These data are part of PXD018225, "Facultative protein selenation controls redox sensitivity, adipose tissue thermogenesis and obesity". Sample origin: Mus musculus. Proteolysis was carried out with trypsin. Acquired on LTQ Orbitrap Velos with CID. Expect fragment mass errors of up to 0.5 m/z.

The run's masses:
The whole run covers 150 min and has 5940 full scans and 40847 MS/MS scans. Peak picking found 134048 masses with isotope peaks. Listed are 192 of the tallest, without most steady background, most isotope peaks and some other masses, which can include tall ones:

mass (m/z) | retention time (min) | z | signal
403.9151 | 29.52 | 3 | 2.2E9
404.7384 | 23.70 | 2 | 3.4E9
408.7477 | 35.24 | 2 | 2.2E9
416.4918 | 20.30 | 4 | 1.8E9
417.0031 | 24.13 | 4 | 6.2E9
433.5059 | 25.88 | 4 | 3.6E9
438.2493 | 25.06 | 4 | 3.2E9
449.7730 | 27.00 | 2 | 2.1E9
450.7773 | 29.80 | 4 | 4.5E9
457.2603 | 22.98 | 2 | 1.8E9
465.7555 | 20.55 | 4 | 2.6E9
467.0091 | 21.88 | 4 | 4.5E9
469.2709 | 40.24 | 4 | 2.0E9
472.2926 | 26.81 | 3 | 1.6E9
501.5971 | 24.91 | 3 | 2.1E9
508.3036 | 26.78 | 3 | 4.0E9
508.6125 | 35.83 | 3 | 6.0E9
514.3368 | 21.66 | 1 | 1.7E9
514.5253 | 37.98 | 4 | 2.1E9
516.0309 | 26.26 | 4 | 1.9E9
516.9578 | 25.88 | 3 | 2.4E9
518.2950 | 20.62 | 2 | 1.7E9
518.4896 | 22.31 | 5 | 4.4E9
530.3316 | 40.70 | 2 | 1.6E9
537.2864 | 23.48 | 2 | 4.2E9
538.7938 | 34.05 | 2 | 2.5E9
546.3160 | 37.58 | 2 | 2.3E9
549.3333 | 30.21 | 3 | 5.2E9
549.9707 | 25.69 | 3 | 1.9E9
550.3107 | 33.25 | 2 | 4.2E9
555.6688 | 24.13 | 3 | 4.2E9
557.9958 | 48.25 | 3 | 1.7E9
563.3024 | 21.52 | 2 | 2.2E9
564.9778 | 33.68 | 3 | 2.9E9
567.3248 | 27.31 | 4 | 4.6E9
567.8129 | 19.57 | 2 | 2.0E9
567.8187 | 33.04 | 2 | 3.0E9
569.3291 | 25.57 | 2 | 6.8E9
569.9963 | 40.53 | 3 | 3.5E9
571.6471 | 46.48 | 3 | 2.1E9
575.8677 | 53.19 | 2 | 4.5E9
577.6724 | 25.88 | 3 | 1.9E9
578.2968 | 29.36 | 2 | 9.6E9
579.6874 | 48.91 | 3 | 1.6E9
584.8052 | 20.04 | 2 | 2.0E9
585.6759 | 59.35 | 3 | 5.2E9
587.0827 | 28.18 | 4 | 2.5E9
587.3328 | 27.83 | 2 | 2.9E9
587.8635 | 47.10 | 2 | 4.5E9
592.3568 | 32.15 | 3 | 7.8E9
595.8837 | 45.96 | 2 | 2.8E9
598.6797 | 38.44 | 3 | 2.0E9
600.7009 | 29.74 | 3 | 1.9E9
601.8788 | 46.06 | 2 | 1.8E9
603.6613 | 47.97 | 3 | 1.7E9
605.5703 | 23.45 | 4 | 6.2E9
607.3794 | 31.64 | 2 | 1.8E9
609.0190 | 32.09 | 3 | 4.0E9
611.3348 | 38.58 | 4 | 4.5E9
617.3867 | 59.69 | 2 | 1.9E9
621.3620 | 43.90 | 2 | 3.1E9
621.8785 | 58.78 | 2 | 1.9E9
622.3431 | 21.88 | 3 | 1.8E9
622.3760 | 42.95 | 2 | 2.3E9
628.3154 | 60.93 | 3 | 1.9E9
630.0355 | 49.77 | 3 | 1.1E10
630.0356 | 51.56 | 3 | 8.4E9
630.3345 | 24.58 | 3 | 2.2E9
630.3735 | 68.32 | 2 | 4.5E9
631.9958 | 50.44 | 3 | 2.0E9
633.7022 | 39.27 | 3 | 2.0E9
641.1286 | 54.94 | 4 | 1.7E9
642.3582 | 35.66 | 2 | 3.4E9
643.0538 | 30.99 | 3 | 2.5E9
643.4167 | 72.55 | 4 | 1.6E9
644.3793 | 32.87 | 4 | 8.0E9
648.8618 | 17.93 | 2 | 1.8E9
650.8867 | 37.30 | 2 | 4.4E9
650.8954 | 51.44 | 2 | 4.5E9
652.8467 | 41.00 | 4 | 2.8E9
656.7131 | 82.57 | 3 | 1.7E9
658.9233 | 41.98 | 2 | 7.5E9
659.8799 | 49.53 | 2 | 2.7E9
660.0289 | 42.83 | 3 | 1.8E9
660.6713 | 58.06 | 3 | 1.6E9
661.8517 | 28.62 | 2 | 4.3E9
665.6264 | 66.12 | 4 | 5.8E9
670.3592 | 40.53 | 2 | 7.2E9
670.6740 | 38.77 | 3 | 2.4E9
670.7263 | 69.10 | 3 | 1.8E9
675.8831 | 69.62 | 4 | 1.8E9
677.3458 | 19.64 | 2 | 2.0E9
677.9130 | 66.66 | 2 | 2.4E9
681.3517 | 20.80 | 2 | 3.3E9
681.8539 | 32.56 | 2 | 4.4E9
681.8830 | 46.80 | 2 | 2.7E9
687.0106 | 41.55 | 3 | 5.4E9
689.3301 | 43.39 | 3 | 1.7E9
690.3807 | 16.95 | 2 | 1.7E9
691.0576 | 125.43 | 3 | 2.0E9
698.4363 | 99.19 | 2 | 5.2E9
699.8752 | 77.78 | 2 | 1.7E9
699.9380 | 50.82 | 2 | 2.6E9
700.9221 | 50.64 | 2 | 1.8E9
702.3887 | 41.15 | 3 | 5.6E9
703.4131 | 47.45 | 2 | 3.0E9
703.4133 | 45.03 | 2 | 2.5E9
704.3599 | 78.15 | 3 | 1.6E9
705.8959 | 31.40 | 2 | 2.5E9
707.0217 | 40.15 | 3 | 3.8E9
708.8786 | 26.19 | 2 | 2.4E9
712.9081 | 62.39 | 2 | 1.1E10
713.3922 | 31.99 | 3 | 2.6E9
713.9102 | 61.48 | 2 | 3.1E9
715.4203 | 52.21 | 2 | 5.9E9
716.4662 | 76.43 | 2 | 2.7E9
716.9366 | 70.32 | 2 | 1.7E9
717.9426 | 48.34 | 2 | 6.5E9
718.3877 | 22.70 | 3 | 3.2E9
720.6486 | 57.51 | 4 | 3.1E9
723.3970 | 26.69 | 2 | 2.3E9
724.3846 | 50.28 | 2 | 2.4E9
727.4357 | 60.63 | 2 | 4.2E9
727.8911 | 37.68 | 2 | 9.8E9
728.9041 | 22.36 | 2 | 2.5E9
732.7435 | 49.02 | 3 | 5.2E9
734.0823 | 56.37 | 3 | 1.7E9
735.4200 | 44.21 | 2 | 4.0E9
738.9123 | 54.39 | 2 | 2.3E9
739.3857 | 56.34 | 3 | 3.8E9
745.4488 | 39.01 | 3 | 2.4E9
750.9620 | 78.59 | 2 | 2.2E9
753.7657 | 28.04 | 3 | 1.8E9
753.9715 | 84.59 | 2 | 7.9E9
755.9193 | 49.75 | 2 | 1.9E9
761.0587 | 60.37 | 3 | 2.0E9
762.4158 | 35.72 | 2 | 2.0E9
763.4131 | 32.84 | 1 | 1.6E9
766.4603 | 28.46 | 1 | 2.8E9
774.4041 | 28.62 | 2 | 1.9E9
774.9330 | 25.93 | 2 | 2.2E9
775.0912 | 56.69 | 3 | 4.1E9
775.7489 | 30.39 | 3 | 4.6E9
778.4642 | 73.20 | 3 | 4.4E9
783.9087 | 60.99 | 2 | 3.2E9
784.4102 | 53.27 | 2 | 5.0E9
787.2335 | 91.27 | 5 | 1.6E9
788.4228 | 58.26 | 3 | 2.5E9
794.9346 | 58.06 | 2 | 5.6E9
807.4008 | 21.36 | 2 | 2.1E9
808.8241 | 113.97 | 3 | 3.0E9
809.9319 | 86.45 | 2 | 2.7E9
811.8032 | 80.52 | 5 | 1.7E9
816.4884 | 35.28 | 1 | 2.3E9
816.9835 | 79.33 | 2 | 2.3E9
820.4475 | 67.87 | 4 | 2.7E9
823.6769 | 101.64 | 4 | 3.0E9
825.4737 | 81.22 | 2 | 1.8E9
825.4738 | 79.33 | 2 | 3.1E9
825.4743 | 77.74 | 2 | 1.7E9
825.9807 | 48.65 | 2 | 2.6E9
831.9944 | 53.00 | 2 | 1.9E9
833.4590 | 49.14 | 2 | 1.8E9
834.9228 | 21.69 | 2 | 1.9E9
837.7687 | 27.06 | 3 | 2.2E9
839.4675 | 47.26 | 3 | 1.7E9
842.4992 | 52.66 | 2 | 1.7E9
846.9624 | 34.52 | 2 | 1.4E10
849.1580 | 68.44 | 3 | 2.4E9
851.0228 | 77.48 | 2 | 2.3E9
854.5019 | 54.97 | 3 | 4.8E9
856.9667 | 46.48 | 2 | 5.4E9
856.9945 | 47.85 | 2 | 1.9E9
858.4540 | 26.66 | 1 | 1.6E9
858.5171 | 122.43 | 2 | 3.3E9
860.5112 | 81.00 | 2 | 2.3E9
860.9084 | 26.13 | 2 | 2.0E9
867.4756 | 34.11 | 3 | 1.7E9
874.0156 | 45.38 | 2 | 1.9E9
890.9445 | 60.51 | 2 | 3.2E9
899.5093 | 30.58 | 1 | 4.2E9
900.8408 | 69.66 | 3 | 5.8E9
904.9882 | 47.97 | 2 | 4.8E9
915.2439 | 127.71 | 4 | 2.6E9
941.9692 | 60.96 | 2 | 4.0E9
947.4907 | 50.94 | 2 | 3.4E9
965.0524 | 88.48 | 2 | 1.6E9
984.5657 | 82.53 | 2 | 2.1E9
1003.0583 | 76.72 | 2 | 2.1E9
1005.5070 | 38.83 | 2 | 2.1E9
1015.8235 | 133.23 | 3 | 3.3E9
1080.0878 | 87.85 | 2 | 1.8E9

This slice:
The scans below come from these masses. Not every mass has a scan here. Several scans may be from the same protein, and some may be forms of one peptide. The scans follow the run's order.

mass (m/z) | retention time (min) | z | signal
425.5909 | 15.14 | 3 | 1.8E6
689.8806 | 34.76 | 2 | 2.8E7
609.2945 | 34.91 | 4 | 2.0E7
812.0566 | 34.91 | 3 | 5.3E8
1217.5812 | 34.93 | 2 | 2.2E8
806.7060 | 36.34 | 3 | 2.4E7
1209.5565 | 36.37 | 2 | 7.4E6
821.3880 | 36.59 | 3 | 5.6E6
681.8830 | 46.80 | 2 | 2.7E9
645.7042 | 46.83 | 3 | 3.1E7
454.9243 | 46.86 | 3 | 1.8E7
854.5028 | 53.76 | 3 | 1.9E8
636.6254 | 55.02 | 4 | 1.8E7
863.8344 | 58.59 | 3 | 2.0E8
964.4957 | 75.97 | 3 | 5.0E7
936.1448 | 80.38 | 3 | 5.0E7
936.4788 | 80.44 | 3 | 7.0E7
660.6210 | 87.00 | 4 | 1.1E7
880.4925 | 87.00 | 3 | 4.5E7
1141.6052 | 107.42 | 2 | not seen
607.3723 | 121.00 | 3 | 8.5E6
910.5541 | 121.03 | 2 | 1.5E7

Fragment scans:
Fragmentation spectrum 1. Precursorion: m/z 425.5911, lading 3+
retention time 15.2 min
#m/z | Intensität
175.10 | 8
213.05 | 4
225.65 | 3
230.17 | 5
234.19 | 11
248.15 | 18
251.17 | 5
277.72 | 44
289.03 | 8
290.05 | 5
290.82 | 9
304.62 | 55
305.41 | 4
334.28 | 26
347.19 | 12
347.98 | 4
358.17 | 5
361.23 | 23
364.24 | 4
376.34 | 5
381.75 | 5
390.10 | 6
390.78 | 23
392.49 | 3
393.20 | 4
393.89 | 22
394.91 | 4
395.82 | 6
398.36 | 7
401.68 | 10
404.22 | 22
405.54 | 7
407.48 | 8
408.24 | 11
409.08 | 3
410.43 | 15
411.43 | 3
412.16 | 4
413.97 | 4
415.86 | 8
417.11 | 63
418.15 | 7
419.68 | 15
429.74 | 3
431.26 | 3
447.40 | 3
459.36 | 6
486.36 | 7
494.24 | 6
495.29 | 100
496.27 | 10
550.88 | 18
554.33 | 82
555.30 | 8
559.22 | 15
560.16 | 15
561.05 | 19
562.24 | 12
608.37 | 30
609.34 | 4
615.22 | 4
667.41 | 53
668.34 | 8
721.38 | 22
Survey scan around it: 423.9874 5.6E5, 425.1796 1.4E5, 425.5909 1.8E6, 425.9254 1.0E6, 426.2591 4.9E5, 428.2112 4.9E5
Leading candidate: [TMT6plex]-QHIIHLER - 0.99
Matched peaks: 175.10 (y1), 417.11 (y3), 554.33 (y4), 277.72 (y4²⁺), 667.41 (y5), 334.28 (y5²⁺), 390.78 (y6²⁺), 459.36 (y7²⁺), 358.17 (b1), 495.29 (b2), 248.15 (b2²⁺), 608.37 (b3), 304.62 (b3²⁺), 721.38 (b4), 361.23 (b4²⁺), 429.74 (b5²⁺), 486.36 (b6²⁺), 550.88 (b7²⁺), 419.68 (p-H2O³⁺), 418.15 (y3 M+1), 496.27 (b2 M+1), 555.30 (y4 M+1), 609.34 (b3 M+1), 668.34 (y5 M+1)

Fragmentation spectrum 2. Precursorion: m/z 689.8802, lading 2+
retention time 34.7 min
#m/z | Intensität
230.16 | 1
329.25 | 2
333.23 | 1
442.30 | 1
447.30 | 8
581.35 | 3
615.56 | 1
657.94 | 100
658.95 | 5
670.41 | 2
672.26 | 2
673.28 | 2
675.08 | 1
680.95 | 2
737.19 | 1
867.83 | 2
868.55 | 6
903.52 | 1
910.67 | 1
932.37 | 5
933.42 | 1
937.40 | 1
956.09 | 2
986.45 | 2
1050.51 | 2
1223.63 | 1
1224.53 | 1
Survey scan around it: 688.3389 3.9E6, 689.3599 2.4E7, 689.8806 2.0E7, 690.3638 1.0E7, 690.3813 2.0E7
Leading candidate: [TMT6plex]-VLC[Nethylmaleimide]M[Oxidation]DAK[TMT6plex] - 0.90
Matched peaks: 447.30 (y2), 1050.51 (y6), 329.25 (b1), 442.30 (b2), 670.41 (b3), 932.37 (b5), 680.95 (p-H2O²⁺), 933.42 (b5 M+1)

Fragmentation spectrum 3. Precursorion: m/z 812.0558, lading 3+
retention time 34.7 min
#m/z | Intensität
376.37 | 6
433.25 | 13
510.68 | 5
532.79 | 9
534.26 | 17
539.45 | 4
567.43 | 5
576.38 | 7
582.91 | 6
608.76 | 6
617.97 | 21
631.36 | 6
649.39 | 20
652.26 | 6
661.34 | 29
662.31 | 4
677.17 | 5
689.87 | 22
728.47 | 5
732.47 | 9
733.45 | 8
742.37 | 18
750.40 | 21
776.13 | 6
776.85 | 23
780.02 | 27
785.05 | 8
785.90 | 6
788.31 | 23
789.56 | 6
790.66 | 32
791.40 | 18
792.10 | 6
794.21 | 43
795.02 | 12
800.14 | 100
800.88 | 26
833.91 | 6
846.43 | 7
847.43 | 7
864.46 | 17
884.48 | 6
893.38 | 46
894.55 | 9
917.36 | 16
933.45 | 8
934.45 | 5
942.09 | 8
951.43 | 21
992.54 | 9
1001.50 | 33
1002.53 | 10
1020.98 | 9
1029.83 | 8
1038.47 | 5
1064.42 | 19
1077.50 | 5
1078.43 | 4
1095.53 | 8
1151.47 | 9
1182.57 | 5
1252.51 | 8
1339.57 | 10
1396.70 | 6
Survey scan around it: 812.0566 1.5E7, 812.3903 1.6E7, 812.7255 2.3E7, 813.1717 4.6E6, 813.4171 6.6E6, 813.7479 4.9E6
Leading candidate: [TMT6plex]-SC[Nethylmaleimide]SGVEFSTSGSSNTDTGK[TMT6plex] - 0.99
Matched peaks: 433.25 (y2), 534.26 (y3), 649.39 (y4), 750.40 (y5), 864.46 (y6), 951.43 (y7), 1038.47 (y8), 1095.53 (y9), 1182.57 (y10), 788.31 (b5), 917.36 (b6), 1064.42 (b7), 532.79 (b7²⁺), 1151.47 (b8), 1252.51 (b9), 1339.57 (b10), 1396.70 (b11), 742.37 (b12²⁺), 893.38 (b15²⁺), 1001.50 (b17²⁺), 1029.83 (b18²⁺), 631.36 (y4-H2O), 846.43 (y6-H2O), 847.43 (y6-NH3), 933.45 (y7-H2O), 1077.50 (y9-H2O), 582.91 (y10-H2O²⁺), 617.97 (b9-H2O²⁺), 689.87 (b11-H2O²⁺), 776.85 (b13-H2O²⁺), 833.91 (b14-H2O²⁺), 884.48 (b15-H2O²⁺), 942.09 (b16-H2O²⁺), 992.54 (b17-H2O²⁺), 1020.98 (b18-H2O²⁺), 661.34 (b10-H2O²⁺ or a4)

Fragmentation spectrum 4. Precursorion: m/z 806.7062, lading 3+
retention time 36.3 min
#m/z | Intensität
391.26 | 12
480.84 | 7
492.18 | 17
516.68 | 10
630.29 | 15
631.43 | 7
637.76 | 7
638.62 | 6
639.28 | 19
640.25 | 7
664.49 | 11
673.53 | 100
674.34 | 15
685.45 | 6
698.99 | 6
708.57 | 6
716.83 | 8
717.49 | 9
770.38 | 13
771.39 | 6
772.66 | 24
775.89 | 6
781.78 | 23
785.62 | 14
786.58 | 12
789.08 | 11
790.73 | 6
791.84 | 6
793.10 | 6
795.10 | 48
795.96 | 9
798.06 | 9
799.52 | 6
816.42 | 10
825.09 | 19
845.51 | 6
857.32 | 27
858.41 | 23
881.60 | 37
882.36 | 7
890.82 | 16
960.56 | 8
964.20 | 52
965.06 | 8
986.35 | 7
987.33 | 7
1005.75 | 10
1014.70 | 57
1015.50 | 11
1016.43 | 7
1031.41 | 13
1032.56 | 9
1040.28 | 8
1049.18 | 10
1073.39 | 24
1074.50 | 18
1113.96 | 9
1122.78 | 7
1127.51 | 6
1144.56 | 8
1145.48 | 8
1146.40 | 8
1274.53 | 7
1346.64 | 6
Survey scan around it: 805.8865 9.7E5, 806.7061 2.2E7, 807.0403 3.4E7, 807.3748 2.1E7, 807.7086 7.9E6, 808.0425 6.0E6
Leading candidate: [TMT6plex]-GLTESQDADQASESMFTSER - 0.99
Matched peaks: 391.26 (y3), 492.18 (y4), 639.28 (y5), 770.38 (y6), 857.32 (y7), 986.35 (y8), 1073.39 (y9), 1144.56 (y10), 630.29 (b4), 845.51 (b6), 960.56 (b7), 1031.41 (b8), 1146.40 (b9), 1274.53 (b10), 637.76 (b10²⁺), 673.53 (b11²⁺), 716.83 (b12²⁺), 781.78 (b13²⁺), 825.09 (b14²⁺), 890.82 (b15²⁺), 964.20 (b16²⁺), 1014.70 (b17²⁺), 1127.51 (y10-NH3), 664.49 (b11-H2O²⁺), 881.60 (b15-H2O²⁺), 631.43 (b4 M+1), 640.25 (y5 M+1), 771.39 (y6 M+1), 1032.56 (b8 M+1), 1074.50 (y9 M+1)

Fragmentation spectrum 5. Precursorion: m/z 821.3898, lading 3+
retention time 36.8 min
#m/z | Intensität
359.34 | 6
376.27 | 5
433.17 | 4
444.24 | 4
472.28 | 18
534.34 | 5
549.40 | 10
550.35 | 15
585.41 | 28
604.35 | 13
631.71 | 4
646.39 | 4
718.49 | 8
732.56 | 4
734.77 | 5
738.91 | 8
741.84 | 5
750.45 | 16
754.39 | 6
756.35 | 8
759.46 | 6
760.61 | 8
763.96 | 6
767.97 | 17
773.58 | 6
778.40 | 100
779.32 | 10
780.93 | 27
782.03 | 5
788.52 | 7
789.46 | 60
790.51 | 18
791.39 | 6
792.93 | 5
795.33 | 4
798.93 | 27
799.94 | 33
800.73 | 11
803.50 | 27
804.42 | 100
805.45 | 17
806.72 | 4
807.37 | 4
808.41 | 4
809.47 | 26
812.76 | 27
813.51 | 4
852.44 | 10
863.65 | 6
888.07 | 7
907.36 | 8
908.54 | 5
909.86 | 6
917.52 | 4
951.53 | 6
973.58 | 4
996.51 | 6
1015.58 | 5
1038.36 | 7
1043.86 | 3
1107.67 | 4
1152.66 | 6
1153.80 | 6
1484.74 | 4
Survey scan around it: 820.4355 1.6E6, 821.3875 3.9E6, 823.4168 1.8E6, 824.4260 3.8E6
Leading candidate: [TMT6plex]-SC[Nethylmaleimide]SGVEFS[Formyl]TSGSSNTDTGK[TMT6plex] - 0.10; alternatively [TMT6plex]-SC[Nethylmaleimide]SGVEFSTS[Formyl]GSSNTDTGK[TMT6plex] - 0.10; alternatively [TMT6plex]-SC[Nethylmaleimide]SGVEFST[Formyl]SGSSNTDTGK[TMT6plex] - 0.05
These differ only in where the modification sits.
Matched peaks (top candidate): 376.27 (y1), 534.34 (y3), 750.45 (y5), 951.53 (y7), 1038.36 (y8), 773.58 (y13²⁺), 788.52 (b5), 917.52 (b6), 756.35 (b12²⁺), 799.94 (b13²⁺), 1015.58 (b17²⁺), 1043.86 (b18²⁺), 359.34 (y1-NH3), 604.35 (a3)

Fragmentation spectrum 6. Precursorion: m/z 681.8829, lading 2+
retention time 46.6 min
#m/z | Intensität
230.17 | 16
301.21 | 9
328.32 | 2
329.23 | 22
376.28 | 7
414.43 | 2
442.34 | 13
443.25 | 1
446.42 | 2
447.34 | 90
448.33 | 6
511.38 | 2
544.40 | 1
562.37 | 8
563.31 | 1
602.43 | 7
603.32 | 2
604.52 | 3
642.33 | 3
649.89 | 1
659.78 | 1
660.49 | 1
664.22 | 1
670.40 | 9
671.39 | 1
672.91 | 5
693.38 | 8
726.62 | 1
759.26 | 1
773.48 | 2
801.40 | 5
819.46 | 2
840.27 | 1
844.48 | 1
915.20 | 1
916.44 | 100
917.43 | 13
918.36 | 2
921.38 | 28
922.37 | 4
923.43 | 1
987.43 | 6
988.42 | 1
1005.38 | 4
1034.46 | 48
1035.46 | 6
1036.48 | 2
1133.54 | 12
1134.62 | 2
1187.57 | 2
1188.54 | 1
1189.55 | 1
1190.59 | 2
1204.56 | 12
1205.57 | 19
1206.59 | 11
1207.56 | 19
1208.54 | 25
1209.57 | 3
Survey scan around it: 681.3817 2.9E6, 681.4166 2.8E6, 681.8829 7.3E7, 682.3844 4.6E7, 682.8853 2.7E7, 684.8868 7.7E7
Against scan 2, this peptide measures about 15.99 Da lighter. Shared peaks include that scan's b1, b2, b3 and y2. Moved by the same mass: that scan's b5 to 916.44, y6 to 1034.46.
Leading candidate: [TMT6plex]-VLC[Nethylmaleimide]MDAK[TMT6plex] - 0.99
Matched peaks: 376.28 (y1), 447.34 (y2), 562.37 (y3), 693.38 (y4), 921.38 (y5), 1034.46 (y6), 329.23 (b1), 442.34 (b2), 670.40 (b3), 801.40 (b4), 916.44 (b5), 987.43 (b6), 301.21 (a1), 642.33 (a3), 672.91 (p-H2O²⁺), 443.25 (b2 M+1), 448.33 (y2 M+1), 563.31 (y3 M+1), 671.39 (b3 M+1), 917.43 (b5 M+1), 922.37 (y5 M+1), 988.42 (b6 M+1), 1035.46 (y6 M+1)

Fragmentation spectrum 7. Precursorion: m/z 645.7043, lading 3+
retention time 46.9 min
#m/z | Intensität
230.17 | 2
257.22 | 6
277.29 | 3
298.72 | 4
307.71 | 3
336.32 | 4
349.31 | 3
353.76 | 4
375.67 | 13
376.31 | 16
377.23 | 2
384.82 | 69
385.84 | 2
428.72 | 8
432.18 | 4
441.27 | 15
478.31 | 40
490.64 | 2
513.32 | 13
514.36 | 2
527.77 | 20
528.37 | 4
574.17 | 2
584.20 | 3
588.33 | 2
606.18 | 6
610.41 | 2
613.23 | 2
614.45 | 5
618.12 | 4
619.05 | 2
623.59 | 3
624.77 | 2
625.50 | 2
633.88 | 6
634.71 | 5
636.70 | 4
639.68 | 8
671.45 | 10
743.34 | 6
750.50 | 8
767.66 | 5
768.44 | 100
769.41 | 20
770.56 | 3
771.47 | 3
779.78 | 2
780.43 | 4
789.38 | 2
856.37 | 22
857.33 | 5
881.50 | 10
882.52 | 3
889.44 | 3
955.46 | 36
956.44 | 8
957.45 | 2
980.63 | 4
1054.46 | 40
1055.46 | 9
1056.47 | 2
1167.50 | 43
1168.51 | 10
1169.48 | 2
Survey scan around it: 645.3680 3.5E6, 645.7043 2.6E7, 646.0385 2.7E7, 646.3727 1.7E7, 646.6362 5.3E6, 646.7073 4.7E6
Leading candidate: [TMT6plex]-NNGC[Nethylmaleimide]LVVLPGTHK[TMT6plex] - 0.99
Matched peaks: 376.31 (y1), 513.32 (y2), 257.22 (y2²⁺), 614.45 (y3), 307.71 (y3²⁺), 671.45 (y4), 336.32 (y4²⁺), 768.44 (y5), 384.82 (y5²⁺), 881.50 (y6), 441.27 (y6²⁺), 980.63 (y7), 743.34 (b4), 856.37 (b5), 955.46 (b6), 478.31 (b6²⁺), 1054.46 (b7), 527.77 (b7²⁺), 1167.50 (b8), 780.43 (b12²⁺), 750.50 (y5-H2O), 377.23 (y1 M+1), 514.36 (y2 M+1), 769.41 (y5 M+1), 857.33 (b5 M+1), 882.52 (y6 M+1), 956.44 (b6 M+1), 1055.46 (b7 M+1), 1168.51 (b8 M+1)

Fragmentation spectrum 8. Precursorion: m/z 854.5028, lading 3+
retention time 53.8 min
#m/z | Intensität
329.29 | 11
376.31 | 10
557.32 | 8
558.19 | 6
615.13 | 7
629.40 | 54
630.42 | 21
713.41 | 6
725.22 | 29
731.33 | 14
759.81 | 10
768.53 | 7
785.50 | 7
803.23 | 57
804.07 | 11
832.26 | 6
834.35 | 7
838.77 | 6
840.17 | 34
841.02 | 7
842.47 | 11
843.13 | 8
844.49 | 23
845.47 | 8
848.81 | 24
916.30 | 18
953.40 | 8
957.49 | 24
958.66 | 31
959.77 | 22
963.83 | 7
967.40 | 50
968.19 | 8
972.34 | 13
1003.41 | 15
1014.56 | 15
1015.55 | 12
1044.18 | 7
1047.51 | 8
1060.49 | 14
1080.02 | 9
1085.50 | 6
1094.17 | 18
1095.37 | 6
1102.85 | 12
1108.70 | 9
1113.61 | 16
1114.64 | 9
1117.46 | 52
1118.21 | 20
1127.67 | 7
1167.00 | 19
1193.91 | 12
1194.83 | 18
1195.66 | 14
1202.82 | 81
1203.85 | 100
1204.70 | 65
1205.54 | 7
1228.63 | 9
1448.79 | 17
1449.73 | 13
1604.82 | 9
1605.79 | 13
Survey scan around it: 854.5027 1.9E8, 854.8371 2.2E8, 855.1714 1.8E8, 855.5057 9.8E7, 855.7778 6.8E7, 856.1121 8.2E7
Leading candidate: [TMT6plex]-VNNSSLIGVGYTQTLRPGVK[TMT6plex] - 0.99
Matched peaks: 376.31 (y1), 629.40 (y4), 785.50 (y5), 1127.67 (y8), 1228.63 (y9), 615.13 (y9²⁺), 1448.79 (y11), 725.22 (y11²⁺), 1604.82 (y13), 803.23 (y13²⁺), 916.30 (y15²⁺), 1003.41 (y17²⁺), 1060.49 (y18²⁺), 1117.46 (y19²⁺), 329.29 (b1), 557.32 (b3), 731.33 (b5), 844.49 (b6), 957.49 (b7), 1014.56 (b8), 1113.61 (b9), 967.40 (b16²⁺), 1044.18 (b18²⁺), 768.53 (y5-NH3), 713.41 (b5-H2O), 848.81 (p-H2O³⁺), 630.42 (y4 M+1), 845.47 (b6 M+1), 1114.64 (b9 M+1), 1449.73 (y11 M+1)

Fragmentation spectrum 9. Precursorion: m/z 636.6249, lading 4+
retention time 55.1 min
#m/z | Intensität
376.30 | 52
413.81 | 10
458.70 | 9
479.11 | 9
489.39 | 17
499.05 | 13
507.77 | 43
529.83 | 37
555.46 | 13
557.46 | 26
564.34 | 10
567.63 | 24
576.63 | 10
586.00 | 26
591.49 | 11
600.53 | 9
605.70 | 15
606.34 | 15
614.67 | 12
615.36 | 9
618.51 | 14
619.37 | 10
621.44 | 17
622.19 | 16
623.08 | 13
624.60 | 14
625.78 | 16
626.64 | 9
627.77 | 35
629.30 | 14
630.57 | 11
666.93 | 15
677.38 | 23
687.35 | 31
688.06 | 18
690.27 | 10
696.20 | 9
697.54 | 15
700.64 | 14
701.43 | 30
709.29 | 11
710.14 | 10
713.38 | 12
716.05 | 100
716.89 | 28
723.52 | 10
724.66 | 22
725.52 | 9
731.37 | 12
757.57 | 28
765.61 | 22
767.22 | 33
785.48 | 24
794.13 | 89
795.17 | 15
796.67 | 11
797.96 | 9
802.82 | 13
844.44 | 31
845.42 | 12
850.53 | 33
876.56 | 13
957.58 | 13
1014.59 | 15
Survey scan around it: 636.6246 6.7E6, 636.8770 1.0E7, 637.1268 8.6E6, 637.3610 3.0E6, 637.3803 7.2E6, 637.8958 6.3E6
Leading candidate: no confident match

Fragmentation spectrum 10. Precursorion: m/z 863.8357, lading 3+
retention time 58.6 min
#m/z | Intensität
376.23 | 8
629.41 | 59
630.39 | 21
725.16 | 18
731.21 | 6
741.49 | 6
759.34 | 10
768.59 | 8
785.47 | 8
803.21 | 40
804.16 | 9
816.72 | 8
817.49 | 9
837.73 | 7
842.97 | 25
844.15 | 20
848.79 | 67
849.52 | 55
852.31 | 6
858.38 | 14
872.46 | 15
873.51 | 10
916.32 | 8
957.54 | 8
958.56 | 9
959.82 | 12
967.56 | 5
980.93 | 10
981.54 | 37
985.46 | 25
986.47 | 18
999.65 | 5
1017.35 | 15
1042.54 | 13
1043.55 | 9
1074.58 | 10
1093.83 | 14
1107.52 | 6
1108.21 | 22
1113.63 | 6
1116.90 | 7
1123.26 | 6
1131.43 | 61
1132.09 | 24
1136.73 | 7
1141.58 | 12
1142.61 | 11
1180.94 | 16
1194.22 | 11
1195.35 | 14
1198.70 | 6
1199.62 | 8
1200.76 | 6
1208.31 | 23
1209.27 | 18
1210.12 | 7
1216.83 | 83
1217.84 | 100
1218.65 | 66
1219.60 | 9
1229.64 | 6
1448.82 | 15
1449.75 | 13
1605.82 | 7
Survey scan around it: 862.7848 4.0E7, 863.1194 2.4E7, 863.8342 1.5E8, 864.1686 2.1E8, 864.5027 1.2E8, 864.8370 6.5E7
Against scan 8, this peptide measures about 28.00 Da heavier. Shared peaks include scan 8's y1, y4, y5, y11, y11²⁺, y13²⁺ and y15²⁺. Moved by the same mass: that scan's b5 to 759.34, b6 to 872.46, b7 to 985.46, b8 to 1042.54, b9 to 1141.58.
Leading candidate: [TMT6plex]-VNNS[Formyl]SLIGVGYTQTLRPGVK[TMT6plex] - 0.65; alternatively [TMT6plex]-VNNSS[Formyl]LIGVGYTQTLRPGVK[TMT6plex] - 0.20
These differ only in where the modification sits.
Matched peaks (top candidate): 376.23 (y1), 629.41 (y4), 785.47 (y5), 999.65 (y7), 1448.82 (y11), 725.16 (y11²⁺), 803.21 (y13²⁺), 916.32 (y15²⁺), 959.82 (y16²⁺), 1017.35 (y17²⁺), 1074.58 (y18²⁺), 1131.43 (y19²⁺), 759.34 (b5), 872.46 (b6), 985.46 (b7), 1042.54 (b8), 1141.58 (b9), 1198.70 (b10), 980.93 (b16²⁺), 1107.52 (b19²⁺), 768.59 (y5-NH3), 741.49 (b5-H2O), 967.56 (b7-H2O), 957.54 (a7), 1113.63 (a9), 630.39 (y4 M+1), 873.51 (b6 M+1), 986.47 (b7 M+1), 1043.55 (b8 M+1), 1449.75 (y11 M+1)

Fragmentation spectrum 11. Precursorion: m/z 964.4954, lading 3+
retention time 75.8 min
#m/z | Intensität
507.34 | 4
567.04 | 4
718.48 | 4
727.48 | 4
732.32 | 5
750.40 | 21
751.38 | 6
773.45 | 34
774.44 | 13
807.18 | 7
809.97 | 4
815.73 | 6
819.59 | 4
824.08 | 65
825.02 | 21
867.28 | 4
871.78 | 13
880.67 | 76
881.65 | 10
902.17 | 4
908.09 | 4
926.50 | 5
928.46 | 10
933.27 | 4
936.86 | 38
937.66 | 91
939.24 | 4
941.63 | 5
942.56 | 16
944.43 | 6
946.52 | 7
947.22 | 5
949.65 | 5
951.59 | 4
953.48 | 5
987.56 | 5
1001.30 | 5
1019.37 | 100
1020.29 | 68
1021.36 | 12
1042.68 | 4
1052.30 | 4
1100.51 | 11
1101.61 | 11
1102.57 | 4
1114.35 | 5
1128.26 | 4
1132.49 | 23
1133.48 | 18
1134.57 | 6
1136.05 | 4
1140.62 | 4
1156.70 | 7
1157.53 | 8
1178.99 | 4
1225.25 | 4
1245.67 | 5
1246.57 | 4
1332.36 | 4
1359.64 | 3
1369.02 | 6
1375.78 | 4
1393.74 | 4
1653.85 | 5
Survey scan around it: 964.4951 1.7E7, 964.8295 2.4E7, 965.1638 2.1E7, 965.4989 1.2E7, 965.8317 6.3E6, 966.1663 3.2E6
Leading candidate: [TMT6plex]-TLESLPATNSQQFILGPDQDSTGSR - 0.90
Matched peaks: 507.34 (y5), 1019.37 (y10), 1132.49 (y11), 1245.67 (y12), 773.45 (b5), 941.63 (b7), 1042.68 (b8), 1156.70 (b9), 824.08 (b13²⁺), 880.67 (b14²⁺), 936.86 (b15²⁺), 732.32 (y7-H2O), 944.43 (y9-H2O), 871.78 (b14-H2O²⁺), 750.40 (y7 or b12²⁺), 928.46 (b15-H2O²⁺ or b15-NH3²⁺), 774.44 (b5 M+1), 1020.29 (y10 M+1), 1133.48 (y11 M+1), 1246.57 (y12 M+1)

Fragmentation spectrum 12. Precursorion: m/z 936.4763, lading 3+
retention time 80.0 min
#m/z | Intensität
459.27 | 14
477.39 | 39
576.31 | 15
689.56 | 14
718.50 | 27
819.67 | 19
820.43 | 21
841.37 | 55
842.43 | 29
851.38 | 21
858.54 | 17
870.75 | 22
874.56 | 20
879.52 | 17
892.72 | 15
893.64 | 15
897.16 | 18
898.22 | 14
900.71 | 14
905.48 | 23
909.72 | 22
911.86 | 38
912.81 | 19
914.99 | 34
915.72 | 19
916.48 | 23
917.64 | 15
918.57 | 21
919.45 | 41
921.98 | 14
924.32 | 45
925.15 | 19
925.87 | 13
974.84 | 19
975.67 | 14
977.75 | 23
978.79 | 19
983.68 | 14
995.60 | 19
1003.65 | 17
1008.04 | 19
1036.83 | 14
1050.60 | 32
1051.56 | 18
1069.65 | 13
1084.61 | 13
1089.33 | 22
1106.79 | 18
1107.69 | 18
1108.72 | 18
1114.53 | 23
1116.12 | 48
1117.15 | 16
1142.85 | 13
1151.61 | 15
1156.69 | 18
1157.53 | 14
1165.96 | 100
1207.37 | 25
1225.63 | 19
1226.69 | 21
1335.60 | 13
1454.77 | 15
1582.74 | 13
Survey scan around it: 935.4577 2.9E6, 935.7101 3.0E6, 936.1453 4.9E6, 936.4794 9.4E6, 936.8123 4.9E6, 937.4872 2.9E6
Leading candidate: [TMT6plex]-VLGC[Nethylmaleimide]NPGPM[Oxidation]TLQGTNTYLVGTGSR isolated at M+1 - 0.35; alternatively [TMT6plex]-VLGC[Nethylmaleimide]NP[Oxidation]GPMTLQGTNTYLVGTGSR isolated at M+1 - 0.30; alternatively [TMT6plex]-VLGC[Nethylmaleimide]N[Deamidated]PGPM[Oxidation]TLQGTNTYLVGTGSR - 0.10; alternatively [TMT6plex]-VLGC[Nethylmaleimide]NPGP[Oxidation]MTLQGTNTYLVGTGSR isolated at M+1 - 0.05
Matched peaks (top candidate): 477.39 (y5), 576.31 (y6), 689.56 (y7), 1225.63 (y12), 983.68 (y19²⁺), 841.37 (b5), 995.60 (b7), 870.75 (b14²⁺), 1116.12 (b18²⁺), 1165.96 (b19²⁺), 459.27 (y5-H2O), 1151.61 (y11-NH3), 918.57 (b15-H2O²⁺), 1156.69 (b19-H2O²⁺), 1050.60 (b17-H2O²⁺ or y10-NH3), 842.43 (b5 M+1)

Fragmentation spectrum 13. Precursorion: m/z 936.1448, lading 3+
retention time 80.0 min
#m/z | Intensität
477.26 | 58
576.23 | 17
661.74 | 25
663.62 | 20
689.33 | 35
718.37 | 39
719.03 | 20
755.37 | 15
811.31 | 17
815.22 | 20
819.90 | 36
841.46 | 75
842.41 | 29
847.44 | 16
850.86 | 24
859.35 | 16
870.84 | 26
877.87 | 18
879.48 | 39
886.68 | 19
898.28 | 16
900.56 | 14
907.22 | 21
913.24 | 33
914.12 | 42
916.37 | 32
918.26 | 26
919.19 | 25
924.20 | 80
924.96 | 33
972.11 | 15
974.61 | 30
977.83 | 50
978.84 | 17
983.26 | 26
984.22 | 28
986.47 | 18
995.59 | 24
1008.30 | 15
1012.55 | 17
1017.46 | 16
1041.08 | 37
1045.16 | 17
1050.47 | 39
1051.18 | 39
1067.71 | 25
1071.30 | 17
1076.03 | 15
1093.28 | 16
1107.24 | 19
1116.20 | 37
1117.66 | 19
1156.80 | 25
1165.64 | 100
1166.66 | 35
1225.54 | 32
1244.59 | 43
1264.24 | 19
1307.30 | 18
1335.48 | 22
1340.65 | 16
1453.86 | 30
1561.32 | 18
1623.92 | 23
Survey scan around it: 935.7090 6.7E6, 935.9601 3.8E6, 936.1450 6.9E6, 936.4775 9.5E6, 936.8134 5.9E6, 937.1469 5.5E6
Leading candidate: [TMT6plex]-VLGC[Nethylmaleimide]NPGPM[Oxidation]TLQGTNTYLVGTGSR - 0.90
Matched peaks: 477.26 (y5), 576.23 (y6), 689.33 (y7), 1067.71 (y10), 1225.54 (y12), 841.46 (b5), 995.59 (b7), 1340.65 (b10), 1453.86 (b11), 819.90 (b13²⁺), 870.84 (b14²⁺), 977.83 (b16²⁺), 1116.20 (b18²⁺), 1165.64 (b19²⁺), 1244.59 (b21²⁺), 974.61 (y19-H2O²⁺), 1107.24 (b18-H2O²⁺), 1156.80 (b19-H2O²⁺), 1264.24 (b22-H2O²⁺), 1050.47 (b17-H2O²⁺ or y10-NH3), 842.41 (b5 M+1)

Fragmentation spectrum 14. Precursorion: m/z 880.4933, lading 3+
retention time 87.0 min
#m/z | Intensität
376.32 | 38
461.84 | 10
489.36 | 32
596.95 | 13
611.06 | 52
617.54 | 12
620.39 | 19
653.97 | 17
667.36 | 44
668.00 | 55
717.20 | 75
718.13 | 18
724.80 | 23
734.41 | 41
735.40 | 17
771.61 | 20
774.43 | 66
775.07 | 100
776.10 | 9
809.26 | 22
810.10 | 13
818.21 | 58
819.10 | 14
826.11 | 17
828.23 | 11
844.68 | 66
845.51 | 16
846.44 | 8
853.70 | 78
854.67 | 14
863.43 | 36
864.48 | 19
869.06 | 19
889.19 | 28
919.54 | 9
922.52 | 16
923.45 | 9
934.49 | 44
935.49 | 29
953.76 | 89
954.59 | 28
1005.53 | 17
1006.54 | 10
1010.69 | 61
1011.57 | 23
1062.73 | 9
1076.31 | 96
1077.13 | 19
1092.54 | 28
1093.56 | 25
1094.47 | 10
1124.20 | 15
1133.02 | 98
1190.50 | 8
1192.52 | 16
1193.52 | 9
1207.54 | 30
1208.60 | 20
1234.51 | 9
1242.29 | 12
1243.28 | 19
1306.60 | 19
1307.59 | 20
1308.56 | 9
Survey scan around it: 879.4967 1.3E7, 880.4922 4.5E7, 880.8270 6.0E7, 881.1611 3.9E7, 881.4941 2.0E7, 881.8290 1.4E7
Leading candidate: [TMT6plex]-K[TMT6plex]MGFPSNIVDSAAENMIK[TMT6plex] - 0.99
Matched peaks: 376.32 (y1), 489.36 (y2), 620.39 (y3), 734.41 (y4), 863.43 (y5), 934.49 (y6), 1005.53 (y7), 1092.54 (y8), 1207.54 (y9), 1306.60 (y10), 653.97 (y10²⁺), 922.52 (b4), 461.84 (b4²⁺), 611.06 (b7²⁺), 667.36 (b8²⁺), 717.20 (b9²⁺), 774.43 (b10²⁺), 818.21 (b11²⁺), 853.70 (b12²⁺), 889.19 (b13²⁺), 953.76 (b14²⁺), 1010.69 (b15²⁺), 1076.31 (b16²⁺), 1133.02 (b17²⁺), 735.40 (y4 M+1), 864.48 (y5 M+1), 923.45 (b4 M+1), 935.49 (y6 M+1), 1006.54 (y7 M+1), 1208.60 (y9 M+1)

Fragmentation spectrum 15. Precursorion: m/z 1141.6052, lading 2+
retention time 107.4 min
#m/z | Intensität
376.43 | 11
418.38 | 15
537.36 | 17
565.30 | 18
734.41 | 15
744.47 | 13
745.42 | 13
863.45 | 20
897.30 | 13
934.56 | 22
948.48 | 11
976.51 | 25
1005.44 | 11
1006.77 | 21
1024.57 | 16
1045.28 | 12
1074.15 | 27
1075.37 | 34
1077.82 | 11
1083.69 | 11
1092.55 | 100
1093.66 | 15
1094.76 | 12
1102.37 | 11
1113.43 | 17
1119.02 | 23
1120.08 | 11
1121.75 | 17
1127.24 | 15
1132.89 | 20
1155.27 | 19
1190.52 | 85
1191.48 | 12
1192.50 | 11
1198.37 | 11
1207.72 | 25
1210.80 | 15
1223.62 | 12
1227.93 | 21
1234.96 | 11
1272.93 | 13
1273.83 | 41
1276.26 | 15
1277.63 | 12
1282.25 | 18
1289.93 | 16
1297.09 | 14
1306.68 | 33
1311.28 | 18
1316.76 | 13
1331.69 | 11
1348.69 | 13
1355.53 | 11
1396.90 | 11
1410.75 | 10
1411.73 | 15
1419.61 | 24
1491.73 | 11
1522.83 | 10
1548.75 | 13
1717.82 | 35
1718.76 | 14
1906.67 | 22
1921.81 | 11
Compared with scan 14, the neutral mass is about 357.26 Da lighter. The peaks in common include scan 14's y1, y4, y6, y7, y8, y9 and y10. Shifted by that mass: scan 14's b4 to 565.30 (b3 here).
Leading candidate: [TMT6plex]-MGFPSNIVDSAAENMIK[TMT6plex] - 0.99
Matched peaks: 376.43 (y1), 734.41 (y4), 934.56 (y6), 1005.44 (y7), 1092.55 (y8), 1207.72 (y9), 1306.68 (y10), 1717.82 (y14), 1921.81 (y16), 418.38 (b2), 565.30 (b3), 976.51 (b7), 1075.37 (b8), 1190.52 (b9), 1277.63 (b10), 1348.69 (b11), 1548.75 (b13), 1331.69 (b11-NH3), 537.36 (a3), 948.48 (a7), 863.45 (y5 or b6), 1419.61 (b12 or y11), 1132.89 (p-H2O²⁺), 1093.66 (y8 M+1), 1191.48 (b9 M+1), 1718.76 (y14 M+1)

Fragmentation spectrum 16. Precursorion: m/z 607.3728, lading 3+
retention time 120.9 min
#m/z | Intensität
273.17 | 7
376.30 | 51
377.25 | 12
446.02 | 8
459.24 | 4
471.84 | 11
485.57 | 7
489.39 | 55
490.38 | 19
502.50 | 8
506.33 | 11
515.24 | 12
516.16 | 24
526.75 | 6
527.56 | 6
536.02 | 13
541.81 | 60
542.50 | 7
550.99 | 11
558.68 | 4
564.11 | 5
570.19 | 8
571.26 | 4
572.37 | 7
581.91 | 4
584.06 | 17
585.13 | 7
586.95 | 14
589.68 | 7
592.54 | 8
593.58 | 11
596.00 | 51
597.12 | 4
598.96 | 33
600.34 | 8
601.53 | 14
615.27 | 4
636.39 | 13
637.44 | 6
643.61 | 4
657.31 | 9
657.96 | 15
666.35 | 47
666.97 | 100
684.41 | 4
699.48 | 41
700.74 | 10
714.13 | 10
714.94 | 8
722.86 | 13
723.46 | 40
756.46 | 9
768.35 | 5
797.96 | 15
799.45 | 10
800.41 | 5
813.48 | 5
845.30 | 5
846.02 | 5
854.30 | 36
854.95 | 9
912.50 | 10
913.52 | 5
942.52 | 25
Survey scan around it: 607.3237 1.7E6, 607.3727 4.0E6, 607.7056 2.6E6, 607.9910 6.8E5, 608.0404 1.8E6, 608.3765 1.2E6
Leading candidate: [TMT6plex]-LEVLDLGTNFIK[TMT6plex] - 0.99
Matched peaks: 376.30 (y1), 489.39 (y2), 636.39 (y3), 684.41 (b4), 799.45 (b5), 912.50 (b6), 536.02 (b8²⁺), 666.35 (b10²⁺), 722.86 (b11²⁺), 584.06 (b9-H2O²⁺), 714.13 (b11-H2O²⁺), 601.53 (p-H2O³⁺), 377.25 (y1 M+1), 490.38 (y2 M+1), 637.44 (y3 M+1), 800.41 (b5 M+1), 913.52 (b6 M+1)

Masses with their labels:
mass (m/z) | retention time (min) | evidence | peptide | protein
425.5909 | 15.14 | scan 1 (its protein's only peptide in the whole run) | [TMT6plex]-QHIIHLER | Adam9 (rests on one peptide)
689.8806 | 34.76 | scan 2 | [TMT6plex]-VLC[Nethylmaleimide]M[Oxidation]DAK[TMT6plex] | Sucla2
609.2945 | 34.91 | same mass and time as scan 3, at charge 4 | [TMT6plex]-SC[Nethylmaleimide]SGVEFSTSGSSNTDTGK[TMT6plex] | Vdac2
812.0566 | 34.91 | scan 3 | [TMT6plex]-SC[Nethylmaleimide]SGVEFSTSGSSNTDTGK[TMT6plex] | Vdac2
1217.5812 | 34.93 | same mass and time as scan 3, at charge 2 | [TMT6plex]-SC[Nethylmaleimide]SGVEFSTSGSSNTDTGK[TMT6plex] | Vdac2
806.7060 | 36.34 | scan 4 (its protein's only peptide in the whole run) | [TMT6plex]-GLTESQDADQASESMFTSER | Bud23 (rests on one peptide)
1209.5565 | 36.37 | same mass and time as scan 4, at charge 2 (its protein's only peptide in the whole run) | [TMT6plex]-GLTESQDADQASESMFTSER | Bud23 (rests on one peptide)
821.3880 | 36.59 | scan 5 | [TMT6plex]-SC[Nethylmaleimide]SGVEFS[Formyl]TSGSSNTDTGK[TMT6plex] (only a guess) | Vdac2, if the peptide is right
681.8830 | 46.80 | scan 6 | [TMT6plex]-VLC[Nethylmaleimide]MDAK[TMT6plex] | Sucla2
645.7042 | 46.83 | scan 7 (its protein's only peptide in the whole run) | [TMT6plex]-NNGC[Nethylmaleimide]LVVLPGTHK[TMT6plex] | Phyh (rests on one peptide)
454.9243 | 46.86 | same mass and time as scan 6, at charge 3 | [TMT6plex]-VLC[Nethylmaleimide]MDAK[TMT6plex] | Sucla2
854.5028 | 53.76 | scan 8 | [TMT6plex]-VNNSSLIGVGYTQTLRPGVK[TMT6plex] | Vdac2
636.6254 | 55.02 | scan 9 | unlabelled | -
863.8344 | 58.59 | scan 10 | [TMT6plex]-VNNS[Formyl]SLIGVGYTQTLRPGVK[TMT6plex] (site uncertain) | Vdac2
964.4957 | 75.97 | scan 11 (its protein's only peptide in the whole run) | [TMT6plex]-TLESLPATNSQQFILGPDQDSTGSR | Slc31a2 (rests on one peptide)
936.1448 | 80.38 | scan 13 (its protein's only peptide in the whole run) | [TMT6plex]-VLGC[Nethylmaleimide]NPGPM[Oxidation]TLQGTNTYLVGTGSR | Lactb2 (rests on one peptide)
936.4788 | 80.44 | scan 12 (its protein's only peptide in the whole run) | [TMT6plex]-VLGC[Nethylmaleimide]NPGPM[Oxidation]TLQGTNTYLVGTGSR isolated at M+1 (only a guess) | Lactb2, if the peptide is right (rests on one peptide)
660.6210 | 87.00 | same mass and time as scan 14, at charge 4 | [TMT6plex]-K[TMT6plex]MGFPSNIVDSAAENMIK[TMT6plex] | Sucla2
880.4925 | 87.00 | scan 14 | [TMT6plex]-K[TMT6plex]MGFPSNIVDSAAENMIK[TMT6plex] | Sucla2
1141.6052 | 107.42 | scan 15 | [TMT6plex]-MGFPSNIVDSAAENMIK[TMT6plex] | Sucla2
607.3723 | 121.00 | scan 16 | [TMT6plex]-LEVLDLGTNFIK[TMT6plex] | Tlr7
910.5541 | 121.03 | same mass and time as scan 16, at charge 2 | [TMT6plex]-LEVLDLGTNFIK[TMT6plex] | Tlr7

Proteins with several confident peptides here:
- Scans 2, 6, 14 and 15: 3 peptides of Succinate--CoA ligase [ADP-forming] subunit beta, mitochondrial (Sucla2, Q9Z2I9). These scans cover residues 225-242 and 268-274 of its 463 residues.
- Scans 3, 8 and 10: 2 peptides of Non-selective voltage-gated ion channel VDAC2 (Vdac2, Q60930). These scans cover residues 47-65 and 249-268 of its 295 residues. Scan 5 may belong here too.